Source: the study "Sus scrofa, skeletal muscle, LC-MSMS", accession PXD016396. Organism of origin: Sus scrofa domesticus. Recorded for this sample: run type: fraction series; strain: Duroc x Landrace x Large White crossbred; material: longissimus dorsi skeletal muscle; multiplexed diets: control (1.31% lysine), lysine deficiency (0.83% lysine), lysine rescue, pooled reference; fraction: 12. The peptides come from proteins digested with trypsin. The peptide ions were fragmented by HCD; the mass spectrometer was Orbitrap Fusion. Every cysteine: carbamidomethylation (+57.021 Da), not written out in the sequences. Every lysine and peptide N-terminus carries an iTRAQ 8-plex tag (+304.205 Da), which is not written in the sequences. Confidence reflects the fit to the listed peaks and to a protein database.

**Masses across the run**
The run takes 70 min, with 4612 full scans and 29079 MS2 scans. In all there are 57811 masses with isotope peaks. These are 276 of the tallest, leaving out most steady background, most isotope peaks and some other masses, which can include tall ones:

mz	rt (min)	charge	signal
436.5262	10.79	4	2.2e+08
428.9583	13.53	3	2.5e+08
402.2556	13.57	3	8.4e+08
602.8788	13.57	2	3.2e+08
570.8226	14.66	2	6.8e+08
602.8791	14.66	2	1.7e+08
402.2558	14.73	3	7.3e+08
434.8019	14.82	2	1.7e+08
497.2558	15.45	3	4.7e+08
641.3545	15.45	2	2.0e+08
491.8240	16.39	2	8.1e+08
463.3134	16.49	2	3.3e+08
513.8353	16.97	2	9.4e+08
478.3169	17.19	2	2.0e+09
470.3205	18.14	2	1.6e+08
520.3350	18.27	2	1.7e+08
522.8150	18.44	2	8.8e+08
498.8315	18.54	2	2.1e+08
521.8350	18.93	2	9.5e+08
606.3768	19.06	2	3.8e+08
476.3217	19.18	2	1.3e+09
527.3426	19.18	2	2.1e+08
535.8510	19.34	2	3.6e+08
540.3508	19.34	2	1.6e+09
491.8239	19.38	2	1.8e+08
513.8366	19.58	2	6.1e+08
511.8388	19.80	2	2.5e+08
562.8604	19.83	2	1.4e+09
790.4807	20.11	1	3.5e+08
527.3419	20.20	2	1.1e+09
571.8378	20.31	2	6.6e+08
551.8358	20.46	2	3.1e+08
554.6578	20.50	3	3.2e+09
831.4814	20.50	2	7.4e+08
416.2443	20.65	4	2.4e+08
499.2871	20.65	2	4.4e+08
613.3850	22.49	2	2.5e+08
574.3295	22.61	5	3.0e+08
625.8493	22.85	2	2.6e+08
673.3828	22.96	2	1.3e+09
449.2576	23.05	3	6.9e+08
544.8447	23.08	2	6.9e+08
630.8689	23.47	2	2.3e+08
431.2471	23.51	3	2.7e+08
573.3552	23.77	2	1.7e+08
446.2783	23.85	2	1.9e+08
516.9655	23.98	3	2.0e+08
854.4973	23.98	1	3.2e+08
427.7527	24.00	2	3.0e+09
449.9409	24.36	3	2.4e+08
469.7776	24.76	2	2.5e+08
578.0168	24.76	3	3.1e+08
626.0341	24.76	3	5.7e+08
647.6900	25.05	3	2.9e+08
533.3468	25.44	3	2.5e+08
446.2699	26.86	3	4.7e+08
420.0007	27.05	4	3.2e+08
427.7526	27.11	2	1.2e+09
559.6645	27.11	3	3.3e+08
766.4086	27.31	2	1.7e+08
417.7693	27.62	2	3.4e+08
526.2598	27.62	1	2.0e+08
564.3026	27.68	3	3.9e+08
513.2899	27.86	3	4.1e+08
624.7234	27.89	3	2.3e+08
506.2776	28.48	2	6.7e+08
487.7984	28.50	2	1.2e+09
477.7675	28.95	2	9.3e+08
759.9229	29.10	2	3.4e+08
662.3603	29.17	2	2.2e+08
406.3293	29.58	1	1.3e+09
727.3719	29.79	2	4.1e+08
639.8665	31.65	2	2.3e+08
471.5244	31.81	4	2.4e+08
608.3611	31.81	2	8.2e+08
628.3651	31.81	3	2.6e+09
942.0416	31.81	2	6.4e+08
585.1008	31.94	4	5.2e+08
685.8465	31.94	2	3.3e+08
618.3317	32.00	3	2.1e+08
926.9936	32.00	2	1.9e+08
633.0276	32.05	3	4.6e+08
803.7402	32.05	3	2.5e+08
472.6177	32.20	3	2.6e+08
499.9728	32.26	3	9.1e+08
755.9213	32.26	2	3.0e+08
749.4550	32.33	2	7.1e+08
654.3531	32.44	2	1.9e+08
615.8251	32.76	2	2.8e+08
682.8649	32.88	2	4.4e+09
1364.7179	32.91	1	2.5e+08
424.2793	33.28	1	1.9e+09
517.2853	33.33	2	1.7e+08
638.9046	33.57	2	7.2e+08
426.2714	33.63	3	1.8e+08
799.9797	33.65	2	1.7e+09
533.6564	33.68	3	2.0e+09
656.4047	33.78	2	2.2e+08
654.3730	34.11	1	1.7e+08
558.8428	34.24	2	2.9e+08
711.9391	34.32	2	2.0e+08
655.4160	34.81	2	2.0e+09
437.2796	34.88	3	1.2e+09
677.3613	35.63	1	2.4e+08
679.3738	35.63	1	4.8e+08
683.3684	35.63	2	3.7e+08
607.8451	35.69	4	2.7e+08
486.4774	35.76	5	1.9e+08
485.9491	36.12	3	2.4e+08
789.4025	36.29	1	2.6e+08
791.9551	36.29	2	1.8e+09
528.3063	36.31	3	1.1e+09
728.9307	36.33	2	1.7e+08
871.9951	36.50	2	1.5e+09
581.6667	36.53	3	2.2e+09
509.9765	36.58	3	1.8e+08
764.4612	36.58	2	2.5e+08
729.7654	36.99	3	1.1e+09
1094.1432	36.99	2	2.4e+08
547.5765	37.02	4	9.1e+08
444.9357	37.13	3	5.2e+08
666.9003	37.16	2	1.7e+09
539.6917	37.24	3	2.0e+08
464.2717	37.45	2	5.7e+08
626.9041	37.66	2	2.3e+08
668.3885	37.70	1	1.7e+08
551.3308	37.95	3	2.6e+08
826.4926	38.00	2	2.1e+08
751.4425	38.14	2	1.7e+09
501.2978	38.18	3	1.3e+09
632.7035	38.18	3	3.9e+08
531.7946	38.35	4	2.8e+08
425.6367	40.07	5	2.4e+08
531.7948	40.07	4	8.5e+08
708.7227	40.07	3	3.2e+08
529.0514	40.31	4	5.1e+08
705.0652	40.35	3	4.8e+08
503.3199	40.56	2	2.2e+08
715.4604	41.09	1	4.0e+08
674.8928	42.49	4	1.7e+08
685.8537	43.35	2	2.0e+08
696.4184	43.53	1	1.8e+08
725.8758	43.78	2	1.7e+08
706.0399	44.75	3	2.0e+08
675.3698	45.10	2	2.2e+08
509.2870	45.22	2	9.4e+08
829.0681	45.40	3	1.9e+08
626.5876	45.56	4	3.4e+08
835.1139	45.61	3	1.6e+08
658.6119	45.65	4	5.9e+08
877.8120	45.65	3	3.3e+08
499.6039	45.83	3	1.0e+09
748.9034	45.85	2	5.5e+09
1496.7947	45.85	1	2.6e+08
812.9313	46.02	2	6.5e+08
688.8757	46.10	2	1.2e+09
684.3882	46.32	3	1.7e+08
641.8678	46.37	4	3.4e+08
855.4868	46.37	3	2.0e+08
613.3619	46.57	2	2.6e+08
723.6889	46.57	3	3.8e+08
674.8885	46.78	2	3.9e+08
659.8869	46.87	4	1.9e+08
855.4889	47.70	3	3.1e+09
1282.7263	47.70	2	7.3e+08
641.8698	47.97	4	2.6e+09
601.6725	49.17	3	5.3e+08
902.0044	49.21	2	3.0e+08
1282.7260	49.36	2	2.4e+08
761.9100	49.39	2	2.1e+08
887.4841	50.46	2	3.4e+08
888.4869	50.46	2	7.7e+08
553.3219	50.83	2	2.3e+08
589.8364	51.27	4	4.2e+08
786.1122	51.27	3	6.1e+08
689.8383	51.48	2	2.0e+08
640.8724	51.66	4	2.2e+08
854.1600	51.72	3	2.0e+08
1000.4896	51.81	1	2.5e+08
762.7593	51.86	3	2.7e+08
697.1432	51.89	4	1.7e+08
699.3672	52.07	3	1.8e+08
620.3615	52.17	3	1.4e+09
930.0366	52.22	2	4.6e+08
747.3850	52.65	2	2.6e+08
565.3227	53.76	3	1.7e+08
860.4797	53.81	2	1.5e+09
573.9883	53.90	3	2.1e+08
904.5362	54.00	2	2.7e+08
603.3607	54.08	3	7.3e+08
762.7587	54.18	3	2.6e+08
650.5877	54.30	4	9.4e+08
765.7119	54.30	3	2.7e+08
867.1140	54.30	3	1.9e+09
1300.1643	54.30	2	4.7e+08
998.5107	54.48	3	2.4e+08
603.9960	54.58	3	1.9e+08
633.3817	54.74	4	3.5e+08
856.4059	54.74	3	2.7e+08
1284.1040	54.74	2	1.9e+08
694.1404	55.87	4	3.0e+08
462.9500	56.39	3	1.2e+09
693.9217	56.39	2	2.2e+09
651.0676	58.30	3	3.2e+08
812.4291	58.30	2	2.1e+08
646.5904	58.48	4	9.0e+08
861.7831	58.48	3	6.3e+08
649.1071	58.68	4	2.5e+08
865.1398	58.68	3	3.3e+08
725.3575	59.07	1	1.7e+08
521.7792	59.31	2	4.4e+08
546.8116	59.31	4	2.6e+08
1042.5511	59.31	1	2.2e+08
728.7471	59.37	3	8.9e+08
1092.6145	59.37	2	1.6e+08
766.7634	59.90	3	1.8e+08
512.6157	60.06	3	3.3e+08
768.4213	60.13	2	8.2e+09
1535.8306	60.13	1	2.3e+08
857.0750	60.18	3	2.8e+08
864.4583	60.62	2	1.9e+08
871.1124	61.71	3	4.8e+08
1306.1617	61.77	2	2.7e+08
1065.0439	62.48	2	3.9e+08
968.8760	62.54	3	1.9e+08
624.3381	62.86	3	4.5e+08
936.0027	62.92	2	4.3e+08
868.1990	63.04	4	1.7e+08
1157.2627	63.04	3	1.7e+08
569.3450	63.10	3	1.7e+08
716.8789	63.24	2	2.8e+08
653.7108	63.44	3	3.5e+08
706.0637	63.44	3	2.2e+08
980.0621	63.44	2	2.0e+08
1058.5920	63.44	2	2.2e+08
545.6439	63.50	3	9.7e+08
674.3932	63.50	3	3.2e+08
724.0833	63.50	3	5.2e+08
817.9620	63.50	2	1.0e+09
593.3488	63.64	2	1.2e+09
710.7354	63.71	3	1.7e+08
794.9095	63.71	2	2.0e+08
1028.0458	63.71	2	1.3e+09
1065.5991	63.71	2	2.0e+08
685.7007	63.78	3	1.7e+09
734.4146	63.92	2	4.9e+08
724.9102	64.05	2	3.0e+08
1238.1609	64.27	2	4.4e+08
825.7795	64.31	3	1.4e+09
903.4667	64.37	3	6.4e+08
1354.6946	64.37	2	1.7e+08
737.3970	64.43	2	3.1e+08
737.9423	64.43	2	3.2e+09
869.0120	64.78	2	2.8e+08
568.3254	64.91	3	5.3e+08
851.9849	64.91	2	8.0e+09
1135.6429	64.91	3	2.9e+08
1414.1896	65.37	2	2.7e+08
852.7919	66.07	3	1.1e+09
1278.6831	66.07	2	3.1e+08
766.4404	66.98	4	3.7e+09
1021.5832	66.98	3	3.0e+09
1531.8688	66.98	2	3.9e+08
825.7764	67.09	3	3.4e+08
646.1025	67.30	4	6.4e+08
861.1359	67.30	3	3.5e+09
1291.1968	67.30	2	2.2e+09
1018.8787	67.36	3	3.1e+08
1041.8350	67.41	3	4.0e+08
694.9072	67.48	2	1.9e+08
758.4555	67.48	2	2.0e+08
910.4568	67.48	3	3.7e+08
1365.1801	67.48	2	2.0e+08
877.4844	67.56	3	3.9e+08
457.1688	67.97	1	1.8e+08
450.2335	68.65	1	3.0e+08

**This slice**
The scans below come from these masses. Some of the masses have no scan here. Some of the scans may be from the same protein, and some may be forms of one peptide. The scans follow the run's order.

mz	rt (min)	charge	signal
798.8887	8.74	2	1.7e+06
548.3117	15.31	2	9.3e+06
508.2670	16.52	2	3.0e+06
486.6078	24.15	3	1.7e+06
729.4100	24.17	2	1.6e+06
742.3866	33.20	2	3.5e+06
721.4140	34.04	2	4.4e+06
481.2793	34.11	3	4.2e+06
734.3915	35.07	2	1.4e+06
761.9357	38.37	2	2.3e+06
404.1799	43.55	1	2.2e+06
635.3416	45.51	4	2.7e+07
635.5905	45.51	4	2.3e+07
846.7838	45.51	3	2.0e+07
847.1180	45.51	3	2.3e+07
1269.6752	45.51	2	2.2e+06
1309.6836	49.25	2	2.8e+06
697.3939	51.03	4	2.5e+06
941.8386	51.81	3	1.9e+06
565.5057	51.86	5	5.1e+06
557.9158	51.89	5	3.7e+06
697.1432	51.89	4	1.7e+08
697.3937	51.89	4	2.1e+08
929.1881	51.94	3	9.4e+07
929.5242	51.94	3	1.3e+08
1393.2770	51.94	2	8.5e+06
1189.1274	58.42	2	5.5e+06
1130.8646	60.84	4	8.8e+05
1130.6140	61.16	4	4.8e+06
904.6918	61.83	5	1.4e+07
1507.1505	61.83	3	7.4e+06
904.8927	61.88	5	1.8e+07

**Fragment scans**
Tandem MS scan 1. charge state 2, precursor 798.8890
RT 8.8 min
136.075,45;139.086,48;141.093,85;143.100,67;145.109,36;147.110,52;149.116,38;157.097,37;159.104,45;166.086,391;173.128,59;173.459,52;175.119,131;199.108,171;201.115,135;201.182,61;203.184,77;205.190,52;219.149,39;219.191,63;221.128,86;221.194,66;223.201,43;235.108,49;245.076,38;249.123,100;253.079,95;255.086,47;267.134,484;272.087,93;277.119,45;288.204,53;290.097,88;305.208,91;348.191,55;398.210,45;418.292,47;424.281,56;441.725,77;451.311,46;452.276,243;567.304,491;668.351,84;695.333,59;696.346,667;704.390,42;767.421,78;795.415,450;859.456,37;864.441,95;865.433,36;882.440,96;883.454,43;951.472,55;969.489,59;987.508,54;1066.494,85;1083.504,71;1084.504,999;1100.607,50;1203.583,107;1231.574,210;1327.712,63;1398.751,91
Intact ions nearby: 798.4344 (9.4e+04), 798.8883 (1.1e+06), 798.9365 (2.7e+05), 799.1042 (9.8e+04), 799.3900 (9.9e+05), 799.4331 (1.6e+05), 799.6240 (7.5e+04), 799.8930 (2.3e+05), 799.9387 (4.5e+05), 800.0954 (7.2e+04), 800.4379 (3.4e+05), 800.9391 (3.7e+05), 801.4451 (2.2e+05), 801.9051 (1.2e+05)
Marked peaks: 166.086 (y1 +F); 267.134 (y2 +T); 452.276 (b1 +F); 567.304 (b2 +D); 696.346 (b3 +E); 795.415 (b4 +V); 882.440 (b5 +S); 969.489 (b6 +S); 1084.504 (b7 +D); 1231.574 (b8 +F); 249.123 (y2-H2O); 348.191 (y3-H2O); 864.441 (b5-H2O); 951.472 (b6-H2O); 1066.494 (b7-H2O); 424.281 (a1); 668.351 (a3); 767.421 (a4); 1203.583 (a8); 245.076 (internal DE); 272.087 (internal SSD-H2O); 290.097 (internal SSD)
Best hit: FDEVSSDFVTF (confidence 99%)
Source protein: Titin (A0A480SN35)

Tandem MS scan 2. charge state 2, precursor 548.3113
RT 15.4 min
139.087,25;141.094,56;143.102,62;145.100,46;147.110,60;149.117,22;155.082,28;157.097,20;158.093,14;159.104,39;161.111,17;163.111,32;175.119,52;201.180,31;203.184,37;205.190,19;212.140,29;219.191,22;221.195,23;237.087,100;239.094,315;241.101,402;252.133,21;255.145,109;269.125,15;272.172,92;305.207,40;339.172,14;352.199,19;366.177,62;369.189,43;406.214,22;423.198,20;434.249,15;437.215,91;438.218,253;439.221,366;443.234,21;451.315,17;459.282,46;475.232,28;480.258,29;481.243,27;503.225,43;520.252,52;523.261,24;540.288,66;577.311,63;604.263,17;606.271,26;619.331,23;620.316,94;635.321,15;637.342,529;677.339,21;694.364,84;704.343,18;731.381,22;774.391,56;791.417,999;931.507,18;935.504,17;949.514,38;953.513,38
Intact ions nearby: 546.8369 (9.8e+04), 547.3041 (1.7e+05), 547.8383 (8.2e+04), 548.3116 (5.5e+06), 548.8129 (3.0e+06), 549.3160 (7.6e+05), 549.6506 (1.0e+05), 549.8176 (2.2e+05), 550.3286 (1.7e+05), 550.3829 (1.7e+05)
Marked peaks: 175.119 (y1 +R); 272.172 (y2 +P); 443.234 (y4 +GN); 540.288 (y5 +P); 637.342 (y6 +P); 694.364 (y7 +G); 459.282 (b2 +PG); 158.093 (y1-NH3); 255.145 (y2-NH3); 369.189 (y3-NH3); 523.261 (y5-NH3); 620.316 (y6-NH3); 677.339 (y7-NH3); 339.172 (y7-NH3^2); 252.133 (internal GPP); 269.125 (internal PGN); 366.177 (internal PPGN)
Best hit: PGPPGNPR (confidence 99%)
Source protein: Titin (A0A480SN35)

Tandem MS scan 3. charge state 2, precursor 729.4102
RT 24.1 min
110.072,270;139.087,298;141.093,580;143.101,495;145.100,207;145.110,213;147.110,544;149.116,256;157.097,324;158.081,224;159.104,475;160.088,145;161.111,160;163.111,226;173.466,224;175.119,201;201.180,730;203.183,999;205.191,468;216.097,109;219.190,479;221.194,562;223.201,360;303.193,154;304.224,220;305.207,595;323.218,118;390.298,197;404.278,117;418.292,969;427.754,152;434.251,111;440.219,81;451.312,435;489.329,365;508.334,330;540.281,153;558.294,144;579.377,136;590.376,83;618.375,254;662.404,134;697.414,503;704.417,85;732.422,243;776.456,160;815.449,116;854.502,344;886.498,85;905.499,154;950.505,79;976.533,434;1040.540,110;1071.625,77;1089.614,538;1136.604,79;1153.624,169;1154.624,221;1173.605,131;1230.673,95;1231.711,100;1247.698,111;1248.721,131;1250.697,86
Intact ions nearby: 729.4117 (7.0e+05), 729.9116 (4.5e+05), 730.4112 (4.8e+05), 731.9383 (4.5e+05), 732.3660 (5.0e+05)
Marked peaks: 451.312 (y1 +K); 508.334 (y2 +G); 579.377 (y3 +A); 1040.540 (y7); 418.292 (b1 +I); 489.329 (b2 +A); 618.375 (b3 +E); 732.422 (b4 +N); 950.505 (b6 +M[Oxidation]A); 776.456 (y5-CH4SO); 905.499 (y6-CH4SO); 976.533 (y7-CH4SO); 815.449 (b5-CH4SO); 390.298 (a1); 590.376 (a3); 697.414 (prec-CH4SO^2)
Best hit: IAENM[Oxidation]AGK (confidence 99%)
Source protein: Titin (A0A480SN35)

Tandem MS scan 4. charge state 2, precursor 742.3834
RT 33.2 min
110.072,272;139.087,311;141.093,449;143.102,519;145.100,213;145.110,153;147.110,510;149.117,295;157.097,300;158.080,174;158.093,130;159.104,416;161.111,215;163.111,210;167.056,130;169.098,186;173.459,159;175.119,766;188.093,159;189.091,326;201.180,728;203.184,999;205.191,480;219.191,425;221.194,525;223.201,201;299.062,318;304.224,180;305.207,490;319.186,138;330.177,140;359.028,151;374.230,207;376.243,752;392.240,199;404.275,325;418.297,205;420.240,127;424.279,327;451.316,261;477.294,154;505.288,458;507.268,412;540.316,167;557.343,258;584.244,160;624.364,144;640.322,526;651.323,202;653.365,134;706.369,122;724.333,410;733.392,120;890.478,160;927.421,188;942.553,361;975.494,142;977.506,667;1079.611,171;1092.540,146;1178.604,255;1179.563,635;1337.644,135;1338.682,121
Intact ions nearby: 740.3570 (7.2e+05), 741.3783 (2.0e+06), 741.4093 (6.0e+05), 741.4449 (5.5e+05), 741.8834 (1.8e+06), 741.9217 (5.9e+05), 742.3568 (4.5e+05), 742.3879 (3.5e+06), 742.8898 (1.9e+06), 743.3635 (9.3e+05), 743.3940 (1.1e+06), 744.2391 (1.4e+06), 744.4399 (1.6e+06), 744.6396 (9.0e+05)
Marked peaks: 175.119 (y1 +R); 557.343 (y5); 890.478 (y8 +GP[Oxidation]Y); 977.506 (y9 +S); 1092.540 (y10 +D); 392.240 (b1 +S); 507.268 (b2 +D); 651.323 (b4 +SG); 927.421 (b6 +P[Oxidation]Y); 158.093 (y1-NH3); 330.177 (y3-NH3); 540.316 (y5-NH3); 733.392 (prec-H2O^2)
Best hit: SDSGP[Oxidation]YPLTAR (confidence 75%); or anything else (confidence 25%)
Source protein: Titin (A0A480SN35), if the peptide is right

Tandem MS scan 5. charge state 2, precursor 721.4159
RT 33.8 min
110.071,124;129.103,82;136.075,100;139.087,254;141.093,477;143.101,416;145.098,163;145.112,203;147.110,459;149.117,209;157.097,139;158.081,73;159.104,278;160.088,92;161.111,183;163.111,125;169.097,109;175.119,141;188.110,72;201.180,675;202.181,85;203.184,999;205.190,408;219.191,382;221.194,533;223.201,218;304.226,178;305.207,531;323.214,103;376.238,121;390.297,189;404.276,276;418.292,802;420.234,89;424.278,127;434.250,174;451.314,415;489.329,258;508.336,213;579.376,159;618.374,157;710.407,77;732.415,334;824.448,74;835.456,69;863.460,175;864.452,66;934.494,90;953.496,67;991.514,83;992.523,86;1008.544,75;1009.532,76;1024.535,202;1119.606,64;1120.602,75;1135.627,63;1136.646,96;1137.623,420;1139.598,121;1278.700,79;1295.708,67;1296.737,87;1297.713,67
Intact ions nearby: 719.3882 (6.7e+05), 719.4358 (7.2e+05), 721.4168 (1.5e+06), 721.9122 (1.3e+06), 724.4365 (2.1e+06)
Compared with scan 3, the neutral mass is about 15.99 Da lighter. Shared peaks include scan 3's b1, b2, b3, b4, y1, y2 and y3. Shifted by that mass: scan 3's y7 to 1024.535.
Marked peaks: 451.314 (y1 +K); 508.336 (y2 +G); 579.376 (y3 +A); 710.407 (y4 +M); 824.448 (y5 +N); 953.496 (y6 +E); 1024.535 (y7 +A); 418.292 (b1 +I); 489.329 (b2 +A); 618.374 (b3 +E); 732.415 (b4 +N); 863.460 (b5 +M); 934.494 (b6 +A); 991.514 (b7 +G); 390.297 (a1); 835.456 (a5); 992.523 (b7 isotope)
Best hit: IAENMAGK (confidence 99%)
Source protein: Titin (A0A480SN35)

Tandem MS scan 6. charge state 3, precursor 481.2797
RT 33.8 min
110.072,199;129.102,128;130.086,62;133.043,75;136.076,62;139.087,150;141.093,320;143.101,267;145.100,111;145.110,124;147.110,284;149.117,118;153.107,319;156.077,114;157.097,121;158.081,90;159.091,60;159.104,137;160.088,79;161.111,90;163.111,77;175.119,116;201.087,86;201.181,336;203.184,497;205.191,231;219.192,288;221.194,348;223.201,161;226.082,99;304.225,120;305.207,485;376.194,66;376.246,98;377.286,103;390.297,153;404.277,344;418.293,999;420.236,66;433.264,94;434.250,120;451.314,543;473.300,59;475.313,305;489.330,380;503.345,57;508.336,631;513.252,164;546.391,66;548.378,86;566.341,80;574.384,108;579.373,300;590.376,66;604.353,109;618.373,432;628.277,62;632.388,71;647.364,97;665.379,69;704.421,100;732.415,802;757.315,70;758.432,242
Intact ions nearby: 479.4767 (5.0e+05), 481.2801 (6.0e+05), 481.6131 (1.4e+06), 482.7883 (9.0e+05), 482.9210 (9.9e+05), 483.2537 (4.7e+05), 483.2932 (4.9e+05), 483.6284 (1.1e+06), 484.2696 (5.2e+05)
Same neutral mass as scan 5, in a different charge state and at about the same time. The peaks in common include that scan's b1, b2, b3, b4, y1, y2 and y3.
Marked peaks: 451.314 (y1 +K); 508.336 (y2 +G); 579.373 (y3 +A); 418.293 (b1 +I); 489.330 (b2 +A); 618.373 (b3 +E); 732.415 (b4 +N); 390.297 (a1); 590.376 (a3); 704.421 (a4)
Best hit: IAENMAGK (confidence 99%)
Source protein: Titin (A0A480SN35)

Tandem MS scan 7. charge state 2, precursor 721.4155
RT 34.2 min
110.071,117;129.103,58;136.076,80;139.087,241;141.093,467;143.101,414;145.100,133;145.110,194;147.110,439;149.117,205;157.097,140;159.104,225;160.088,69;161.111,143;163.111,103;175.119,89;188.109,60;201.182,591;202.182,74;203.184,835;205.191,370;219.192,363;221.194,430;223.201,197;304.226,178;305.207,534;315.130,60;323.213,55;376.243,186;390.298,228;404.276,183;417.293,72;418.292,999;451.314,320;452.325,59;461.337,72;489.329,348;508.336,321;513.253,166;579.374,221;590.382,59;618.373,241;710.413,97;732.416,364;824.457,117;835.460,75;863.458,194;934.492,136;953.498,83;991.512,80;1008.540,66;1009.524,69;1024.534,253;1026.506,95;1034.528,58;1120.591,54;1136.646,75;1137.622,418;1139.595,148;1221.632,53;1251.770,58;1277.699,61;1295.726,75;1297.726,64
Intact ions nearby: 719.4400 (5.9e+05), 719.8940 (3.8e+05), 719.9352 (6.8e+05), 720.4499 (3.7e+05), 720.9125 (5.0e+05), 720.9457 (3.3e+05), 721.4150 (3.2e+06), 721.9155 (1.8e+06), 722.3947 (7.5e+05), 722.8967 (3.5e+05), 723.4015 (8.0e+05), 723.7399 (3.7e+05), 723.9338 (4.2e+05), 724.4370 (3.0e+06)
The same precursor as scan 5 and at about the same time. Shared peaks include that scan's b7, y1, y2, y3, y4, y5, y6 and y7.
Marked peaks: 451.314 (y1 +K); 508.336 (y2 +G); 579.374 (y3 +A); 710.413 (y4 +M); 824.457 (y5 +N); 953.498 (y6 +E); 1024.534 (y7 +A); 418.292 (b1 +I); 489.329 (b2 +A); 618.373 (b3 +E); 732.416 (b4 +N); 863.458 (b5 +M); 934.492 (b6 +A); 991.512 (b7 +G); 390.298 (a1); 461.337 (a2); 590.382 (a3); 835.460 (a5); 315.130 (internal AEN)
Best hit: IAENMAGK (confidence 99%)
Source protein: Titin (A0A480SN35)

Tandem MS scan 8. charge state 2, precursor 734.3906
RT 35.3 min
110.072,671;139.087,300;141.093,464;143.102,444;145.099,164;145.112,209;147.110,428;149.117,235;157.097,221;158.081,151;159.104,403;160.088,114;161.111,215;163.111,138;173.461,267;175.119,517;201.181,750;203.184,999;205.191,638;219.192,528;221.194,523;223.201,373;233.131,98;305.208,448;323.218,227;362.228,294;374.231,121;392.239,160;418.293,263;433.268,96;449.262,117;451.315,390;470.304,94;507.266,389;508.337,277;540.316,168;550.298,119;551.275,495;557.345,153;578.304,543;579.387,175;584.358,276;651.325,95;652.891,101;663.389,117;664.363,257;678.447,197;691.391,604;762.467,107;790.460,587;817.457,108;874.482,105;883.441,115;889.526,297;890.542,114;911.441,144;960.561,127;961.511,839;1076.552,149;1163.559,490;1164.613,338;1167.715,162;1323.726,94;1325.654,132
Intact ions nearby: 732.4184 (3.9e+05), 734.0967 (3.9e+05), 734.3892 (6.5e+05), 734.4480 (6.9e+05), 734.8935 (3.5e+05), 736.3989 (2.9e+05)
Marked peaks: 175.119 (y1 +R); 557.345 (y5); 817.457 (y7 +PY); 874.482 (y8 +G); 961.511 (y9 +S); 1076.552 (y10 +D); 392.239 (b1 +S); 507.266 (b2 +D); 651.325 (b4 +SG); 911.441 (b6 +PY); 540.316 (y5-NH3); 883.441 (a6)
Best hit: SDSGPYPLTAR (confidence 90%)
Source protein: Titin (A0A480SN35)

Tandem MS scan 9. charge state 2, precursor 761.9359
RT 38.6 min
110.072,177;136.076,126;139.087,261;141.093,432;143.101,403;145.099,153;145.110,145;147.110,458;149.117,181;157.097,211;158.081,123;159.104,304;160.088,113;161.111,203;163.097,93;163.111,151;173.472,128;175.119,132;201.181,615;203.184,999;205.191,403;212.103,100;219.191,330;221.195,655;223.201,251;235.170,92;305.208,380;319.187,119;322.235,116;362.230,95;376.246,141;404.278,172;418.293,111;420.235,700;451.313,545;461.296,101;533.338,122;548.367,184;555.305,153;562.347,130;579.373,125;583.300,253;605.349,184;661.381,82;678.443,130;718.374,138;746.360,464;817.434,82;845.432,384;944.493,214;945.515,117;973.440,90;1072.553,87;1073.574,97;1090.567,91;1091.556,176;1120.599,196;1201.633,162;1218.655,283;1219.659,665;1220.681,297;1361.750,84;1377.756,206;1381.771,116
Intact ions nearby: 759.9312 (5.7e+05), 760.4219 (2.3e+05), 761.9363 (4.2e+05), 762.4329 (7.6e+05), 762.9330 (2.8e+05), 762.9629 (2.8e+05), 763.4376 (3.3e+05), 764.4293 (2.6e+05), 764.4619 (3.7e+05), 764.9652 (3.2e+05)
Marked peaks: 451.313 (y1 +K); 579.373 (y2 +Q); 678.443 (y3 +V); 420.235 (b1 +D); 583.300 (b2 +Y); 746.360 (b3 +Y); 845.432 (b4 +V); 944.493 (b5 +V); 1072.553 (b6 +Q); 562.347 (y2-NH3); 555.305 (a2); 718.374 (a3); 817.434 (a4); 136.076 (imm Y); 305.208 (whole tag)
Best hit: DYYVVQK (confidence 99%)
Source protein: Titin (A0A480SN35)

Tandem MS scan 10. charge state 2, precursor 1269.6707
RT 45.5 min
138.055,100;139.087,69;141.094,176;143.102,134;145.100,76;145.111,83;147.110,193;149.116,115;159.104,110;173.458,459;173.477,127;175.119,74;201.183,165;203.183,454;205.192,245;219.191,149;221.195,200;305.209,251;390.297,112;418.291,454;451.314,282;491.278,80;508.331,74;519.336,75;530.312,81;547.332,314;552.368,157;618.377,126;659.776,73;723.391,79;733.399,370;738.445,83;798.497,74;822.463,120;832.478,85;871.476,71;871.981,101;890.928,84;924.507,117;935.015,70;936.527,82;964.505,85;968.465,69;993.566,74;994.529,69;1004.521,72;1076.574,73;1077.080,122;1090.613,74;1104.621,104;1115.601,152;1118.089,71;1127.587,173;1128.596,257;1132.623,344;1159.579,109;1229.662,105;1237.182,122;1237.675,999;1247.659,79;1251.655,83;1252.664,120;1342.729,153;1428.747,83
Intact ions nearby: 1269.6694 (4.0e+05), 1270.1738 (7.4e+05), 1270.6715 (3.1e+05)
Marked peaks: 451.314 (y1 +K); 552.368 (y2 +T); 738.445 (y3 +W); 418.291 (b1 +L); 547.332 (b2 +E); 618.377 (b3 +A); 733.399 (b4 +D); 832.478 (b5 +V); 1132.623 (b8 +SGR); 1229.662 (b9 +P); 1342.729 (y9-CH4SO); 1115.601 (b8-NH3); 390.297 (a1); 519.336 (a2); 1104.621 (a8); 1237.675 (prec-CH4SO^2); 305.209 (whole tag)
Best hit: LEADVSGRPPPTM[Oxidation]EWTK (confidence 99%)
Source protein: Titin (A0A480SN35)

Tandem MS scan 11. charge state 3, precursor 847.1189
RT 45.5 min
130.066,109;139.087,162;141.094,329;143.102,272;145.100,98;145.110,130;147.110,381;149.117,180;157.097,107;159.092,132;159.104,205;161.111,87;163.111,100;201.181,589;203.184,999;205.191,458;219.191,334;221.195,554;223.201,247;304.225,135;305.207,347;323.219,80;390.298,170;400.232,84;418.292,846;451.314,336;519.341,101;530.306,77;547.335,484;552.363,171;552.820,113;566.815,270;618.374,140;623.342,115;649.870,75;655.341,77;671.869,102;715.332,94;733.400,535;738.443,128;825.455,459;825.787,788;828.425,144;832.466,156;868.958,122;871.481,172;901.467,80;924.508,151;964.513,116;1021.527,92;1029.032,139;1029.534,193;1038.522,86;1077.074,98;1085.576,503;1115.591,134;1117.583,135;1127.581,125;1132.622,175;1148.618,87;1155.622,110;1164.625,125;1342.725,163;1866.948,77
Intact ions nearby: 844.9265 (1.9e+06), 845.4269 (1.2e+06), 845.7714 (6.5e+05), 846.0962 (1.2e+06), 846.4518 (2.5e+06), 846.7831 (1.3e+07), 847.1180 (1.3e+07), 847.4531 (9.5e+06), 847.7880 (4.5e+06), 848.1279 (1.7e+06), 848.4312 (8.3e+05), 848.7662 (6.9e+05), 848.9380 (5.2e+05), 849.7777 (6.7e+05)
Marked peaks: 451.314 (y1 +K); 552.363 (y2 +T); 738.443 (y3 +W); 418.292 (b1 +L); 547.335 (b2 +E); 618.374 (b3 +A); 733.400 (b4 +D); 832.466 (b5 +V); 1132.622 (b8 +SGR); 566.815 (b8^2); 623.342 (b9^2 +P[Oxidation]); 1342.725 (b10 +P); 671.869 (b10^2); 1115.591 (b8-NH3); 390.298 (a1); 519.341 (a2); 400.232 (internal VSGR); 159.092 (imm W)
Best hit: LEADVSGRP[Oxidation]PPTMEWTK isolated at M+1 (confidence 55%); or LEADVSGRPP[Oxidation]PTMEWTK isolated at M+1 (confidence 30%); or LEADVSGRPPPTM[Oxidation]EWTK isolated at M+1 (confidence 10%)
The doubt is over which residue is modified.
Source protein: Titin (A0A480SN35)

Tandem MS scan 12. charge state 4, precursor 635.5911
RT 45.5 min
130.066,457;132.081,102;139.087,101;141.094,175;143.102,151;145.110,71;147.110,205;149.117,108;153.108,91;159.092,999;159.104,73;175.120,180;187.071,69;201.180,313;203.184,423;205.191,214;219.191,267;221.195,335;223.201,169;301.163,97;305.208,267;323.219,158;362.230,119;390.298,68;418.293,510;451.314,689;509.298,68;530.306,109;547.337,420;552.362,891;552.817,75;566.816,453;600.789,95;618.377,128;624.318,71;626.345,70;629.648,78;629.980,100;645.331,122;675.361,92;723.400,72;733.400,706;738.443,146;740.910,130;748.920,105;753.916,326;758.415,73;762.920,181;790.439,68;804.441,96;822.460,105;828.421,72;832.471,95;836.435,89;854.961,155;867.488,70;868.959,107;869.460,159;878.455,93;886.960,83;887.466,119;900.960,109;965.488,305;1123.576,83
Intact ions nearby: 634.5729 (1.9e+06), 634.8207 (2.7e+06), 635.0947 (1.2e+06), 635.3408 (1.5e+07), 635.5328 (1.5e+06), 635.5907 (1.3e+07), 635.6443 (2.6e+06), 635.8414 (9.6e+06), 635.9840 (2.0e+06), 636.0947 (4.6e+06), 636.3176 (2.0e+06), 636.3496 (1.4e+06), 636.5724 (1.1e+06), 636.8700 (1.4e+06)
Marked peaks: 451.314 (y1 +K); 552.362 (y2 +T); 738.443 (y3 +W); 867.488 (y4 +E); 418.293 (b1 +L); 547.337 (b2 +E); 618.377 (b3 +A); 733.400 (b4 +D); 832.471 (b5 +V); 566.816 (b8^2 +SGR); 762.920 (b12^2); 836.435 (b13^2 +M[Oxidation]); 900.960 (b14^2 +E); 753.916 (b12-H2O^2); 390.298 (a1); 187.071 (internal AD); 301.163 (internal SGR); 159.092 (imm W)
Best hit: LEADVSGRPPPTM[Oxidation]EWTK isolated at M+1 (confidence 95%)
Source protein: Titin (A0A480SN35)

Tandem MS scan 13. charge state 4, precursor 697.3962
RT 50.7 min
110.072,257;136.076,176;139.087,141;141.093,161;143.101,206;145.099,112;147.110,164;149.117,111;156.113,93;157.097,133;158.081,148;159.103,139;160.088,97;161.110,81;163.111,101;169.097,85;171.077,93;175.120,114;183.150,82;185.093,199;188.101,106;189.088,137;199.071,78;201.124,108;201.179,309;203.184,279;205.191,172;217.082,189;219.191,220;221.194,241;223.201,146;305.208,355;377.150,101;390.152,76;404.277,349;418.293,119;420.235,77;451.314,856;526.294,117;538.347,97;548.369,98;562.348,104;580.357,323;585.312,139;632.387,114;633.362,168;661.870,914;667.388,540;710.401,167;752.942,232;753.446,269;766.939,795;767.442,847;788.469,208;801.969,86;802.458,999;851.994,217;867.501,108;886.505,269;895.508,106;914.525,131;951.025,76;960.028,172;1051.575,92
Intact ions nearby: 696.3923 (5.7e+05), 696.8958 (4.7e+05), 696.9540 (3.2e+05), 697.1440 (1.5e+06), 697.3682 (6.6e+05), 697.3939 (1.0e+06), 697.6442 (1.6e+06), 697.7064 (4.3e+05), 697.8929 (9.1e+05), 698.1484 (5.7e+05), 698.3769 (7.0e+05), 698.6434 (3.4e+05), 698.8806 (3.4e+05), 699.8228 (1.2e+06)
Marked peaks: 451.314 (y1 +K); 580.357 (y2 +E); 667.388 (y3 +S); 867.501 (y5 +VT); 951.025 (y16^2); 404.277 (b1 +V); 632.387 (b3 +LD); 633.362 (b9^2); 661.870 (b10^2 +G); 710.401 (b11^2 +P); 766.939 (b12^2 +L); 802.458 (b13^2 +A); 851.994 (b14^2 +V); 895.508 (b15^2 +S); 960.028 (b16^2 +E); 562.348 (y2-H2O); 886.505 (b15-H2O^2); 1051.575 (b18-NH3^2); 171.077 (internal TS-H2O); 189.088 (internal TS); 199.071 (internal SE-H2O); 201.124 (internal VT); 217.082 (internal SE); 767.442 (b12^2 isotope)
Best hit: VLDRPGPPEGPLAVSEVTSEK isolated at M+1 (confidence 99%)
Source protein: Titin (A0A480SN35)

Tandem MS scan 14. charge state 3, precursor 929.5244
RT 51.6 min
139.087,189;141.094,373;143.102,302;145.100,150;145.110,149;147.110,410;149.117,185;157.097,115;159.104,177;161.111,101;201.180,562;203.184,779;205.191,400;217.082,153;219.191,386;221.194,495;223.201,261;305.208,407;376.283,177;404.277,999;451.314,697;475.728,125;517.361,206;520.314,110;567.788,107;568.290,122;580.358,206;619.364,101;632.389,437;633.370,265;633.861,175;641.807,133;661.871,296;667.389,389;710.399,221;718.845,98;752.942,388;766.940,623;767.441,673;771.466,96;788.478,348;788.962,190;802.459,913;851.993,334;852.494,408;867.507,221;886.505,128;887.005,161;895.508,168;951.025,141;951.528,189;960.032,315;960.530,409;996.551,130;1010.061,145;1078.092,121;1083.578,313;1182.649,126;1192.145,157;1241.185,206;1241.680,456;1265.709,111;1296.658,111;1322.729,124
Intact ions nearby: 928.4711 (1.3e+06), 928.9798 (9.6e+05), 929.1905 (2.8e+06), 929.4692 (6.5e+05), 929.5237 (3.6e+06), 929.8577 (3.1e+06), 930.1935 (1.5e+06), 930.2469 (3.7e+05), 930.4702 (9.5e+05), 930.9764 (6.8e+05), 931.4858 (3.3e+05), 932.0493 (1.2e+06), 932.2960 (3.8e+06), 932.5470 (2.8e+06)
Marked peaks: 451.314 (y1 +K); 580.358 (y2 +E); 667.389 (y3 +S); 867.507 (y5 +VT); 996.551 (y6 +E); 1083.578 (y7 +S); 1182.649 (y8 +V); 951.025 (y16^2); 404.277 (b1 +V); 517.361 (b2 +L); 632.389 (b3 +D); 788.478 (b4 +R); 520.314 (b7^2 +PGP); 1265.709 (b9 +PE); 633.370 (b9^2); 1322.729 (b10 +G); 661.871 (b10^2); 710.399 (b11^2 +P); 766.940 (b12^2 +L); 802.459 (b13^2 +A); 851.993 (b14^2 +V); 895.508 (b15^2 +S); 960.032 (b16^2 +E); 771.466 (b4-NH3); 886.505 (b15-H2O^2); 887.005 (b15-NH3^2); 951.528 (b16-NH3^2); 376.283 (a1); 217.082 (internal SE); 767.441 (b12^2 isotope); 852.494 (b14^2 isotope); 960.530 (b16^2 isotope)
Best hit: VLDRPGPPEGPLAVSEVTSEK isolated at M+1 (confidence 99%)
Source protein: Titin (A0A480SN35)

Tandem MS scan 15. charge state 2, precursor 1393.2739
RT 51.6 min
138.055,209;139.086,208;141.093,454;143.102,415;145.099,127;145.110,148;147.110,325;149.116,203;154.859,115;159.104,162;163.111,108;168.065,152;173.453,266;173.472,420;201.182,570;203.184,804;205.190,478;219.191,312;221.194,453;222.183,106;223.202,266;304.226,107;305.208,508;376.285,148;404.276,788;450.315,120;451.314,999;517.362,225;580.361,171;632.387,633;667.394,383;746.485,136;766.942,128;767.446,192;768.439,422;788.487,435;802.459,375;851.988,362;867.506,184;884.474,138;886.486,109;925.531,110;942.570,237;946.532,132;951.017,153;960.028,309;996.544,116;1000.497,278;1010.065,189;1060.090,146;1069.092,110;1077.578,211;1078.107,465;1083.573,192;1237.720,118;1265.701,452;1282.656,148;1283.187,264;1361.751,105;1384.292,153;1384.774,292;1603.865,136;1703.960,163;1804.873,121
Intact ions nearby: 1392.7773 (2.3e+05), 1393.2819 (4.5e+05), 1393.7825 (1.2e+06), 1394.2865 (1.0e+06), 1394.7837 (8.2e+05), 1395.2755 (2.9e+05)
Marked peaks: 451.314 (y1 +K); 580.361 (y2 +E); 667.394 (y3 +S); 768.439 (y4 +T); 867.506 (y5 +V); 996.544 (y6 +E); 1083.573 (y7 +S); 951.017 (y16^2); 1077.578 (y18^2 +RP); 404.276 (b1 +V); 517.362 (b2 +L); 632.387 (b3 +D); 788.487 (b4 +R); 942.570 (b6 +PG); 1265.701 (b9 +PPE); 766.942 (b12^2 +GPL); 802.459 (b13^2 +A); 851.988 (b14^2 +V); 960.028 (b16^2 +SE); 1060.090 (b18^2 +VT); 1069.092 (y18-NH3^2); 925.531 (b6-NH3); 376.285 (a1); 1237.720 (a9); 1384.292 (prec-H2O^2); 1384.774 (prec-NH3^2); 767.446 (b12^2 isotope)
Best hit: VLDRPGPPEGPLAVSEVTSEK (confidence 99%)
Source protein: Titin (A0A480SN35)

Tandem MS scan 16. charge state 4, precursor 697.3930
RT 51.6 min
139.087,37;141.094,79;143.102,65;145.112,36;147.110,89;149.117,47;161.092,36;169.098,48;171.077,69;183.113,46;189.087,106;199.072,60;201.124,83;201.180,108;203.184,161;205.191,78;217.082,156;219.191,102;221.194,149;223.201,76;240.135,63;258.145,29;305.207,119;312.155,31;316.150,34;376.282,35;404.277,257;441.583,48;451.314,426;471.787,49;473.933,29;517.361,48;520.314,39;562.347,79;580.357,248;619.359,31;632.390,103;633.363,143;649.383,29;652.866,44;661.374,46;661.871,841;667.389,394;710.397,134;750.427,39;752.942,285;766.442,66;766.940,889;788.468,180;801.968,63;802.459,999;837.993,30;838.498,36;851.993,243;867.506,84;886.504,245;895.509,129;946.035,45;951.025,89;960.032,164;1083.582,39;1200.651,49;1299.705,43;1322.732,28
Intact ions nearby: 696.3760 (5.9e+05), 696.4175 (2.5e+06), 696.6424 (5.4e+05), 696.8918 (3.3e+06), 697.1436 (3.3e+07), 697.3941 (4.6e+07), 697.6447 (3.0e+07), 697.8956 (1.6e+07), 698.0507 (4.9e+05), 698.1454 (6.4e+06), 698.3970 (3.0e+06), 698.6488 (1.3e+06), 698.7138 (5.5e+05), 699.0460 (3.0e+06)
Marked peaks: 451.314 (y1 +K); 580.357 (y2 +E); 667.389 (y3 +S); 867.506 (y5 +VT); 1083.582 (y7 +SE); 404.277 (b1 +V); 517.361 (b2 +L); 632.390 (b3 +D); 471.787 (b6^2 +RPG); 520.314 (b7^2 +P); 633.363 (b9^2 +PE); 1322.732 (b10 +G); 661.871 (b10^2); 710.397 (b11^2 +P); 766.940 (b12^2 +L); 802.459 (b13^2 +A); 851.993 (b14^2 +V); 895.509 (b15^2 +S); 960.032 (b16^2 +E); 562.347 (y2-H2O); 649.383 (y3-H2O); 750.427 (y4-H2O); 652.866 (b10-H2O^2); 886.504 (b15-H2O^2); 376.282 (a1); 161.092 (internal TS-CO); 171.077 (internal TS-H2O); 183.113 (internal VT-H2O); 189.087 (internal TS); 199.072 (internal SE-H2O); 201.124 (internal VT); 217.082 (internal SE); 240.135 (internal AVS-H2O); 258.145 (internal AVS); 316.150 (internal VSE)
Best hit: VLDRPGPPEGPLAVSEVTSEK isolated at M+1 (confidence 99%)
Source protein: Titin (A0A480SN35)

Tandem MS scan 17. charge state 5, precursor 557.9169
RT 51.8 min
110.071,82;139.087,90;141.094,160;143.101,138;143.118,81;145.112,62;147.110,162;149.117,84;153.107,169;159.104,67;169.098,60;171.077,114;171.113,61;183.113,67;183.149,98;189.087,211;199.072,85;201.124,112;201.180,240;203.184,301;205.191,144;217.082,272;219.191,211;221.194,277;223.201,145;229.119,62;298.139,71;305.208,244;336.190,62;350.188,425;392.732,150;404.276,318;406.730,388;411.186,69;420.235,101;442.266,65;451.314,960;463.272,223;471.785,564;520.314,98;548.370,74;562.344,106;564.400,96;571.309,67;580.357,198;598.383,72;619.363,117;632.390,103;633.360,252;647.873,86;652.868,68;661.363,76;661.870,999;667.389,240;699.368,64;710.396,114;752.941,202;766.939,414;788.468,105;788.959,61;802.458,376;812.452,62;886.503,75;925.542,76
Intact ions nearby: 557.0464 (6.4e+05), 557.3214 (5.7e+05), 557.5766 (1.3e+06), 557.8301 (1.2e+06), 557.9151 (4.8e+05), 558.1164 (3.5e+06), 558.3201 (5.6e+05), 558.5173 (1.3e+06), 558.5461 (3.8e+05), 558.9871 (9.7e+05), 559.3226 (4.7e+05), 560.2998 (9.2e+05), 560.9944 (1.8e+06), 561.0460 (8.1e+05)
The same neutral mass as scan 15, in a different charge state and at about the same time. Shared peaks include that scan's b1, b3, b12^2, b13^2, y1, y2 and y3.
Marked peaks: 451.314 (y1 +K); 580.357 (y2 +E); 667.389 (y3 +S); 404.276 (b1 +V); 632.390 (b3 +LD); 471.785 (b6^2 +RPG); 520.314 (b7^2 +P); 633.360 (b9^2 +PE); 661.870 (b10^2 +G); 710.396 (b11^2 +P); 766.939 (b12^2 +L); 802.458 (b13^2 +A); 562.344 (y2-H2O); 925.542 (b6-NH3); 463.272 (b6-NH3^2); 652.868 (b10-H2O^2); 886.503 (b15-H2O^2); 143.118 (internal AV-CO); 171.077 (internal TS-H2O); 171.113 (internal AV); 183.113 (internal VT-H2O); 189.087 (internal TS); 199.072 (internal SE-H2O); 201.124 (internal VT); 217.082 (internal SE); 229.119 (internal LD)
Best hit: VLDRPGPPEGPLAVSEVTSEK (confidence 99%)
Source protein: Titin (A0A480SN35)

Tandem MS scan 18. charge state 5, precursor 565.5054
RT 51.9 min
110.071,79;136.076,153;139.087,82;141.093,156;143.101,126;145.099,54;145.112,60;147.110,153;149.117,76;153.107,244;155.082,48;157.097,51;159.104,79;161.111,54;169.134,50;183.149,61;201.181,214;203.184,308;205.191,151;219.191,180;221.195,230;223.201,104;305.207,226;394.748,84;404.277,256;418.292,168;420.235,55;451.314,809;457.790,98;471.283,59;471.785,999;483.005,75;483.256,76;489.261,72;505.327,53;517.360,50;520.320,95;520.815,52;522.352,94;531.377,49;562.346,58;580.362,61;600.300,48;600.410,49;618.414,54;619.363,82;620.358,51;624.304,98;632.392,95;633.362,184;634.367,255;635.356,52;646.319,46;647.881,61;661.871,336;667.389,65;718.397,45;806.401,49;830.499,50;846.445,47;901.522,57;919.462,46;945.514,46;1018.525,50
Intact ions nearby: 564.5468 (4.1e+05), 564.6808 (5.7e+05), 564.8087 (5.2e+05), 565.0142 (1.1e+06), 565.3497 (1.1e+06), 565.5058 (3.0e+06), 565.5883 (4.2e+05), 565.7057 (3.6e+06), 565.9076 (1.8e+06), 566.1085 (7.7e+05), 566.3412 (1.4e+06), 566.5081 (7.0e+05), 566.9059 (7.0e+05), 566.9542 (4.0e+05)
Against scan 17, this peptide measures about 37.94 Da heavier. The peaks in common include that scan's b3, b6^2, b7^2, b9^2, b10^2, y1, y2 and y3.
Marked peaks: 451.314 (y1 +K); 580.362 (y2 +E); 667.389 (y3 +S); 646.319 (y9^2); 1018.525 (y17^2); 404.277 (b1 +V); 517.360 (b2 +L); 632.392 (b3 +D); 394.748 (b4^2 +R); 471.785 (b6^2 +PG); 520.320 (b7^2 +P); 633.362 (b9^2 +PE); 661.871 (b10^2 +G); 562.346 (y2-H2O)
Best hit: VLDRPGPPEGPLAVSEVTSEK, carrying a potassium ion in place of a proton (+37.956 Da) at an undetermined site (confidence 90%)
Source protein: Titin (A0A480SN35)

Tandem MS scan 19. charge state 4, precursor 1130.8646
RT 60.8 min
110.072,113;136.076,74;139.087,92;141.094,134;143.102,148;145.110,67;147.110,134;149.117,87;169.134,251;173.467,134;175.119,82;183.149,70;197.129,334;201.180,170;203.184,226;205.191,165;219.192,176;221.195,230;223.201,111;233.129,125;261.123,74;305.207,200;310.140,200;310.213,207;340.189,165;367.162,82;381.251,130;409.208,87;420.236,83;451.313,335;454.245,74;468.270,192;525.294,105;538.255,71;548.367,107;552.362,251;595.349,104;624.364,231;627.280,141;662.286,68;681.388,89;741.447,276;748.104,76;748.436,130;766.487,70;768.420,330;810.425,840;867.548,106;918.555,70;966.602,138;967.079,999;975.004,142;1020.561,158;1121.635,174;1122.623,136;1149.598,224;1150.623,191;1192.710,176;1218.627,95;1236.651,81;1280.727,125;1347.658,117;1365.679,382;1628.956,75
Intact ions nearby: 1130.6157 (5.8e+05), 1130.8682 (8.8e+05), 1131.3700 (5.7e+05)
Marked peaks: 451.313 (y1 +K); 552.362 (y2 +T); 766.487 (y4 +TI); 867.548 (y5 +T); 966.602 (y6 +V); 1192.710 (y8 +PE); 918.555 (y11^2 +PKN); 967.079 (y12^2 +P); 1121.635 (y15^2 +PPD); 748.104 (y15^3); 468.270 (b1 +Y); 525.294 (b2 +G); 624.364 (b3 +V); 681.388 (b4 +G); 810.425 (b5 +E); 1020.561 (b7 +PL); 1149.598 (b8 +E); 1236.651 (b9 +S); 1365.679 (b10 +E); 1218.627 (b9-H2O); 1347.658 (b10-H2O); 169.134 (internal PV-CO); 197.129 (internal PV); 233.129 (internal PY-CO); 261.123 (internal PY); 310.140 (internal PPD); 310.213 (internal PVL); 367.162 (internal GPPD); 741.447 (internal PPKN); 136.076 (imm Y); 748.436 (y15^3 isotope)
Best hit: YGVGEPLESEPVLAVDPYGPPDPPKNPEVTTITK isolated at M+2 (confidence 99%)
Source protein: Titin (A0A480SN35)

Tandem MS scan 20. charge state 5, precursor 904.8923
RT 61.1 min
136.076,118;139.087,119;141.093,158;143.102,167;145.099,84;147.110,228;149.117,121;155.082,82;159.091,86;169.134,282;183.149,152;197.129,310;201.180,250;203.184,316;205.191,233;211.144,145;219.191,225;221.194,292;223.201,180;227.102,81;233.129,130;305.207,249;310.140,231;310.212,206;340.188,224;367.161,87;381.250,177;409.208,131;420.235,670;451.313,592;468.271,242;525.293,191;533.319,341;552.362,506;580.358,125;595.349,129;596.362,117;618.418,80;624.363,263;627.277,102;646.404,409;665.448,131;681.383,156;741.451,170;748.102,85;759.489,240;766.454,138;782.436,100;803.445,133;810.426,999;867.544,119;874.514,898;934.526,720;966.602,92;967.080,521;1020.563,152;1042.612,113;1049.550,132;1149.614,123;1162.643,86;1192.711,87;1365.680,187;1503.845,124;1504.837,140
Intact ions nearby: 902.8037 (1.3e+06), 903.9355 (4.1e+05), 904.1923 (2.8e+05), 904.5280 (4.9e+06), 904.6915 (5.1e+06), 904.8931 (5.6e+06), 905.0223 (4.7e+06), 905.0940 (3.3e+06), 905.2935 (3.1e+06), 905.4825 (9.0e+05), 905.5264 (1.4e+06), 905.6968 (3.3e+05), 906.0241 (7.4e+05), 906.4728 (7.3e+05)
Marked peaks: 451.313 (y1 +K); 552.362 (y2 +T); 665.448 (y3 +I); 867.544 (y5 +TT); 966.602 (y6 +V); 1192.711 (y8 +PE); 580.358 (y10^3 +KN); 967.080 (y12^2 +PP); 748.102 (y15^3 +PPD); 468.271 (b1 +Y); 525.293 (b2 +G); 624.363 (b3 +V); 681.383 (b4 +G); 810.426 (b5 +E); 1020.563 (b7 +PL); 1149.614 (b8 +E); 1365.680 (b10 +SE); 596.362 (a3); 782.436 (a5); 310.140 (internal PPD); 310.212 (internal PVL); 340.188 (internal EPL); 367.161 (internal GPPD); 381.250 (internal PVLA); 627.277 (internal PYGPPD); 741.451 (internal PPKN); 136.076 (imm Y)
Best hit: YGVGEPLESEPVLAVDPYGPPDPPKNPEVTTITK isolated at M+2 (confidence 99%)
Source protein: Titin (A0A480SN35)

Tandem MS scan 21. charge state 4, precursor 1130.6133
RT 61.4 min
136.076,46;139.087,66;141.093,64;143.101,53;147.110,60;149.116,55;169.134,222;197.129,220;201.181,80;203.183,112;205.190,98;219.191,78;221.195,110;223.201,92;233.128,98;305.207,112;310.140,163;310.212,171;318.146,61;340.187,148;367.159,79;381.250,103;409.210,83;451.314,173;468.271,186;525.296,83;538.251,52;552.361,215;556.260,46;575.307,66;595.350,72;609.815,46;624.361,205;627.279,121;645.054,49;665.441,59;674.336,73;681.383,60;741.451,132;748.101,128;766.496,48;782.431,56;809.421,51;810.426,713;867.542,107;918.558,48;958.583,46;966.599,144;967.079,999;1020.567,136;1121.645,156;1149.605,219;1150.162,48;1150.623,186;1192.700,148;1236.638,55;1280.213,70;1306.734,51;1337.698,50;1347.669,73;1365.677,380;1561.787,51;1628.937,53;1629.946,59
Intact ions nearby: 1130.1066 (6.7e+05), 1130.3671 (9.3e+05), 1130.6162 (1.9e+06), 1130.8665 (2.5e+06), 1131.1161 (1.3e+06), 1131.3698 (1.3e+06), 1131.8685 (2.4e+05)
Marked peaks: 451.314 (y1 +K); 552.361 (y2 +T); 665.441 (y3 +I); 766.496 (y4 +T); 867.542 (y5 +T); 966.599 (y6 +V); 1192.700 (y8 +PE); 1306.734 (y9 +N); 918.558 (y11^2 +PK); 967.079 (y12^2 +P); 645.054 (y12^3); 1121.645 (y15^2 +PPD); 748.101 (y15^3); 1150.162 (y16^2 +G); 1280.213 (y18^2 +PY); 468.271 (b1 +Y); 525.296 (b2 +G); 624.361 (b3 +V); 681.383 (b4 +G); 810.426 (b5 +E); 1020.567 (b7 +PL); 1149.605 (b8 +E); 1236.638 (b9 +S); 1365.677 (b10 +E); 1561.787 (b12 +PV); 1347.669 (b10-H2O); 782.431 (a5); 169.134 (internal PV-CO); 197.129 (internal PV); 310.140 (internal PPD); 310.212 (internal PVL); 318.146 (internal PYG); 340.187 (internal EPL); 367.159 (internal GPPD); 381.250 (internal PVLA); 556.260 (internal PLESE); 741.451 (internal PPKN); 136.076 (imm Y)
Best hit: YGVGEPLESEPVLAVDPYGPPDPPKNPEVTTITK isolated at M+1 (confidence 99%)
Source protein: Titin (A0A480SN35)

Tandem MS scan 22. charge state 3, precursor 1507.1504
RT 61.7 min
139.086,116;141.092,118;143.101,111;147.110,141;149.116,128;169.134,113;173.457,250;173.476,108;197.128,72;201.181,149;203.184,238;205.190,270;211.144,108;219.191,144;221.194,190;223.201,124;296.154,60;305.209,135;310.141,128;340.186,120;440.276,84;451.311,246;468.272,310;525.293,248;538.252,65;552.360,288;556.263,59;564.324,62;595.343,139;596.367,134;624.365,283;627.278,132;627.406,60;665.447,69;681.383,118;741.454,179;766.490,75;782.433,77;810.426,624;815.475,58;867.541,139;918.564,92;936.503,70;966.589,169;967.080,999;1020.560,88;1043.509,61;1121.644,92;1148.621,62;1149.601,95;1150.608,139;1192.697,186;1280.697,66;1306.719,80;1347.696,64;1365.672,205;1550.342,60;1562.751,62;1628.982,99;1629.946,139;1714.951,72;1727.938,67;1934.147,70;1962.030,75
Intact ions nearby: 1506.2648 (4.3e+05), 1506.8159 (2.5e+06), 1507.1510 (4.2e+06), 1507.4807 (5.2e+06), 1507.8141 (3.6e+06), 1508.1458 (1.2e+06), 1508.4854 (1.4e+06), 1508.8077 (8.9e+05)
Marked peaks: 451.311 (y1 +K); 552.360 (y2 +T); 665.447 (y3 +I); 766.490 (y4 +T); 867.541 (y5 +T); 1192.697 (y8 +PEV); 918.564 (y11^2 +PKN); 967.080 (y12^2 +P); 1121.644 (y15^2 +PPD); 468.272 (b1 +Y); 525.293 (b2 +G); 624.365 (b3 +V); 681.383 (b4 +G); 810.426 (b5 +E); 1020.560 (b7 +PL); 1149.601 (b8 +E); 1365.672 (b10 +SE); 440.276 (a1); 596.367 (a3); 782.433 (a5); 169.134 (internal PV-CO); 197.128 (internal PV); 211.144 (internal PL); 340.186 (internal EPL); 595.343 (internal PVLAVD); 627.406 (internal PPK); 741.454 (internal PPKN); 305.209 (whole tag); 1150.608 (b8 isotope)
Best hit: YGVGEPLESEPVLAVDPYGPPDPPKNPEVTTITK isolated at M+1 (confidence 99%)
Source protein: Titin (A0A480SN35)

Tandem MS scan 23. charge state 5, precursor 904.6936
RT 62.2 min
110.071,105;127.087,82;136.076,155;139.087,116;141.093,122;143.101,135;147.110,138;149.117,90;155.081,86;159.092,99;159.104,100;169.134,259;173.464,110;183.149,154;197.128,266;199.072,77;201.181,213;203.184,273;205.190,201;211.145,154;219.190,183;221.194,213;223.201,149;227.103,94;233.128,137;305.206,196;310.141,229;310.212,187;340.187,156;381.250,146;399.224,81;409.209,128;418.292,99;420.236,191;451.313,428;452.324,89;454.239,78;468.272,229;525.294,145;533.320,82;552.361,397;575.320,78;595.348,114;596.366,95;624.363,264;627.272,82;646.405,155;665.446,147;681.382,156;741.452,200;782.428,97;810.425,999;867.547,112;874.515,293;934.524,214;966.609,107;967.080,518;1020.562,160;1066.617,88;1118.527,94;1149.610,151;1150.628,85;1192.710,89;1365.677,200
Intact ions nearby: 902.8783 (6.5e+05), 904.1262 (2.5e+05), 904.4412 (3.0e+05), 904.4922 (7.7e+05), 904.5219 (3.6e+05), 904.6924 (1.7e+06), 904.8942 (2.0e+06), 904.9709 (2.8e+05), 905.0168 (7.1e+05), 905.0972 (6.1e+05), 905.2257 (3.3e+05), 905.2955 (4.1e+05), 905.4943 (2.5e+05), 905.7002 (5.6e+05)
Marked peaks: 451.313 (y1 +K); 552.361 (y2 +T); 665.446 (y3 +I); 867.547 (y5 +TT); 966.609 (y6 +V); 1192.710 (y8 +PE); 967.080 (y12^2); 468.272 (b1 +Y); 525.294 (b2 +G); 624.363 (b3 +V); 681.382 (b4 +G); 810.425 (b5 +E); 1020.562 (b7 +PL); 1149.610 (b8 +E); 1365.677 (b10 +SE); 596.366 (a3); 782.428 (a5); 310.141 (internal PPD); 310.212 (internal PVL); 340.187 (internal EPL); 381.250 (internal PVLA); 399.224 (internal LAVD); 627.272 (internal PYGPPD); 741.452 (internal PPKN); 136.076 (imm Y)
Best hit: YGVGEPLESEPVLAVDPYGPPDPPKNPEVTTITK isolated at M+1 (confidence 90%)
Source protein: Titin (A0A480SN35)

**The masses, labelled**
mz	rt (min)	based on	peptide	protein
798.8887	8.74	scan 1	FDEVSSDFVTF	Titin (A0A480SN35)
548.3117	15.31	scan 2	PGPPGNPR	Titin (A0A480SN35)
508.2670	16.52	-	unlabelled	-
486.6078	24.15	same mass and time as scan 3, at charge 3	IAENM[Oxidation]AGK	Titin (A0A480SN35)
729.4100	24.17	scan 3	IAENM[Oxidation]AGK	Titin (A0A480SN35)
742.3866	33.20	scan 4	SDSGP[Oxidation]YPLTAR (uncertain)	Titin (A0A480SN35), if the peptide is right
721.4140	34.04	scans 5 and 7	IAENMAGK	Titin (A0A480SN35)
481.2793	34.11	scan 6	IAENMAGK	Titin (A0A480SN35)
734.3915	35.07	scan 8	SDSGPYPLTAR	Titin (A0A480SN35)
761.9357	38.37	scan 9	DYYVVQK	Titin (A0A480SN35)
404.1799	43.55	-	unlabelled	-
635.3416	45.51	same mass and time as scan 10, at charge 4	LEADVSGRPPPTM[Oxidation]EWTK	Titin (A0A480SN35)
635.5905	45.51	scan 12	LEADVSGRPPPTM[Oxidation]EWTK isolated at M+1	Titin (A0A480SN35)
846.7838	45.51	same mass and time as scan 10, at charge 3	LEADVSGRPPPTM[Oxidation]EWTK	Titin (A0A480SN35)
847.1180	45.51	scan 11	LEADVSGRP[Oxidation]PPTMEWTK isolated at M+1 (site uncertain)	Titin (A0A480SN35)
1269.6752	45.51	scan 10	LEADVSGRPPPTM[Oxidation]EWTK	Titin (A0A480SN35)
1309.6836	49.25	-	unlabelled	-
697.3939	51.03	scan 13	VLDRPGPPEGPLAVSEVTSEK isolated at M+1	Titin (A0A480SN35)
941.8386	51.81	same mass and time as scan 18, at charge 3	VLDRPGPPEGPLAVSEVTSEK and a potassium ion in place of a proton (+37.956 Da), position not fixed by the fragments	Titin (A0A480SN35)
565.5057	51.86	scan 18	VLDRPGPPEGPLAVSEVTSEK, carrying a potassium ion in place of a proton (+37.956 Da) at an undetermined site	Titin (A0A480SN35)
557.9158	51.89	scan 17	VLDRPGPPEGPLAVSEVTSEK	Titin (A0A480SN35)
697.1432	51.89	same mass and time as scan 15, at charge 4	VLDRPGPPEGPLAVSEVTSEK	Titin (A0A480SN35)
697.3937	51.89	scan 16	VLDRPGPPEGPLAVSEVTSEK isolated at M+1	Titin (A0A480SN35)
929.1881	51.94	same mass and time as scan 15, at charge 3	VLDRPGPPEGPLAVSEVTSEK	Titin (A0A480SN35)
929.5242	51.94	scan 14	VLDRPGPPEGPLAVSEVTSEK isolated at M+1	Titin (A0A480SN35)
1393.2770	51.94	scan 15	VLDRPGPPEGPLAVSEVTSEK	Titin (A0A480SN35)
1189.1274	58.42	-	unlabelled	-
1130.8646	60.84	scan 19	YGVGEPLESEPVLAVDPYGPPDPPKNPEVTTITK isolated at M+2	Titin (A0A480SN35)
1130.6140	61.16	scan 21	YGVGEPLESEPVLAVDPYGPPDPPKNPEVTTITK isolated at M+1	Titin (A0A480SN35)
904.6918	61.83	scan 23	YGVGEPLESEPVLAVDPYGPPDPPKNPEVTTITK isolated at M+1	Titin (A0A480SN35)
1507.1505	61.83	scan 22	YGVGEPLESEPVLAVDPYGPPDPPKNPEVTTITK isolated at M+1	Titin (A0A480SN35)
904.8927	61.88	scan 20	YGVGEPLESEPVLAVDPYGPPDPPKNPEVTTITK isolated at M+2	Titin (A0A480SN35)

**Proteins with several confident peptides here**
- Scans 1, 2, 3, 5, 6, 7, 8, 9, 10, 11, 12, 13, 14, 15, 16, 17, 18, 19, 20, 21, 22 and 23: 8 peptides of Titin (A0A480SN35). These scans cover residues 15906-15916, 15943-15953, 16109-16116, 16256-16272, 16326-16346, 16363-16369, 16410-16443 and 16531-16538 of its 28113 residues. Scan 4 may belong here too.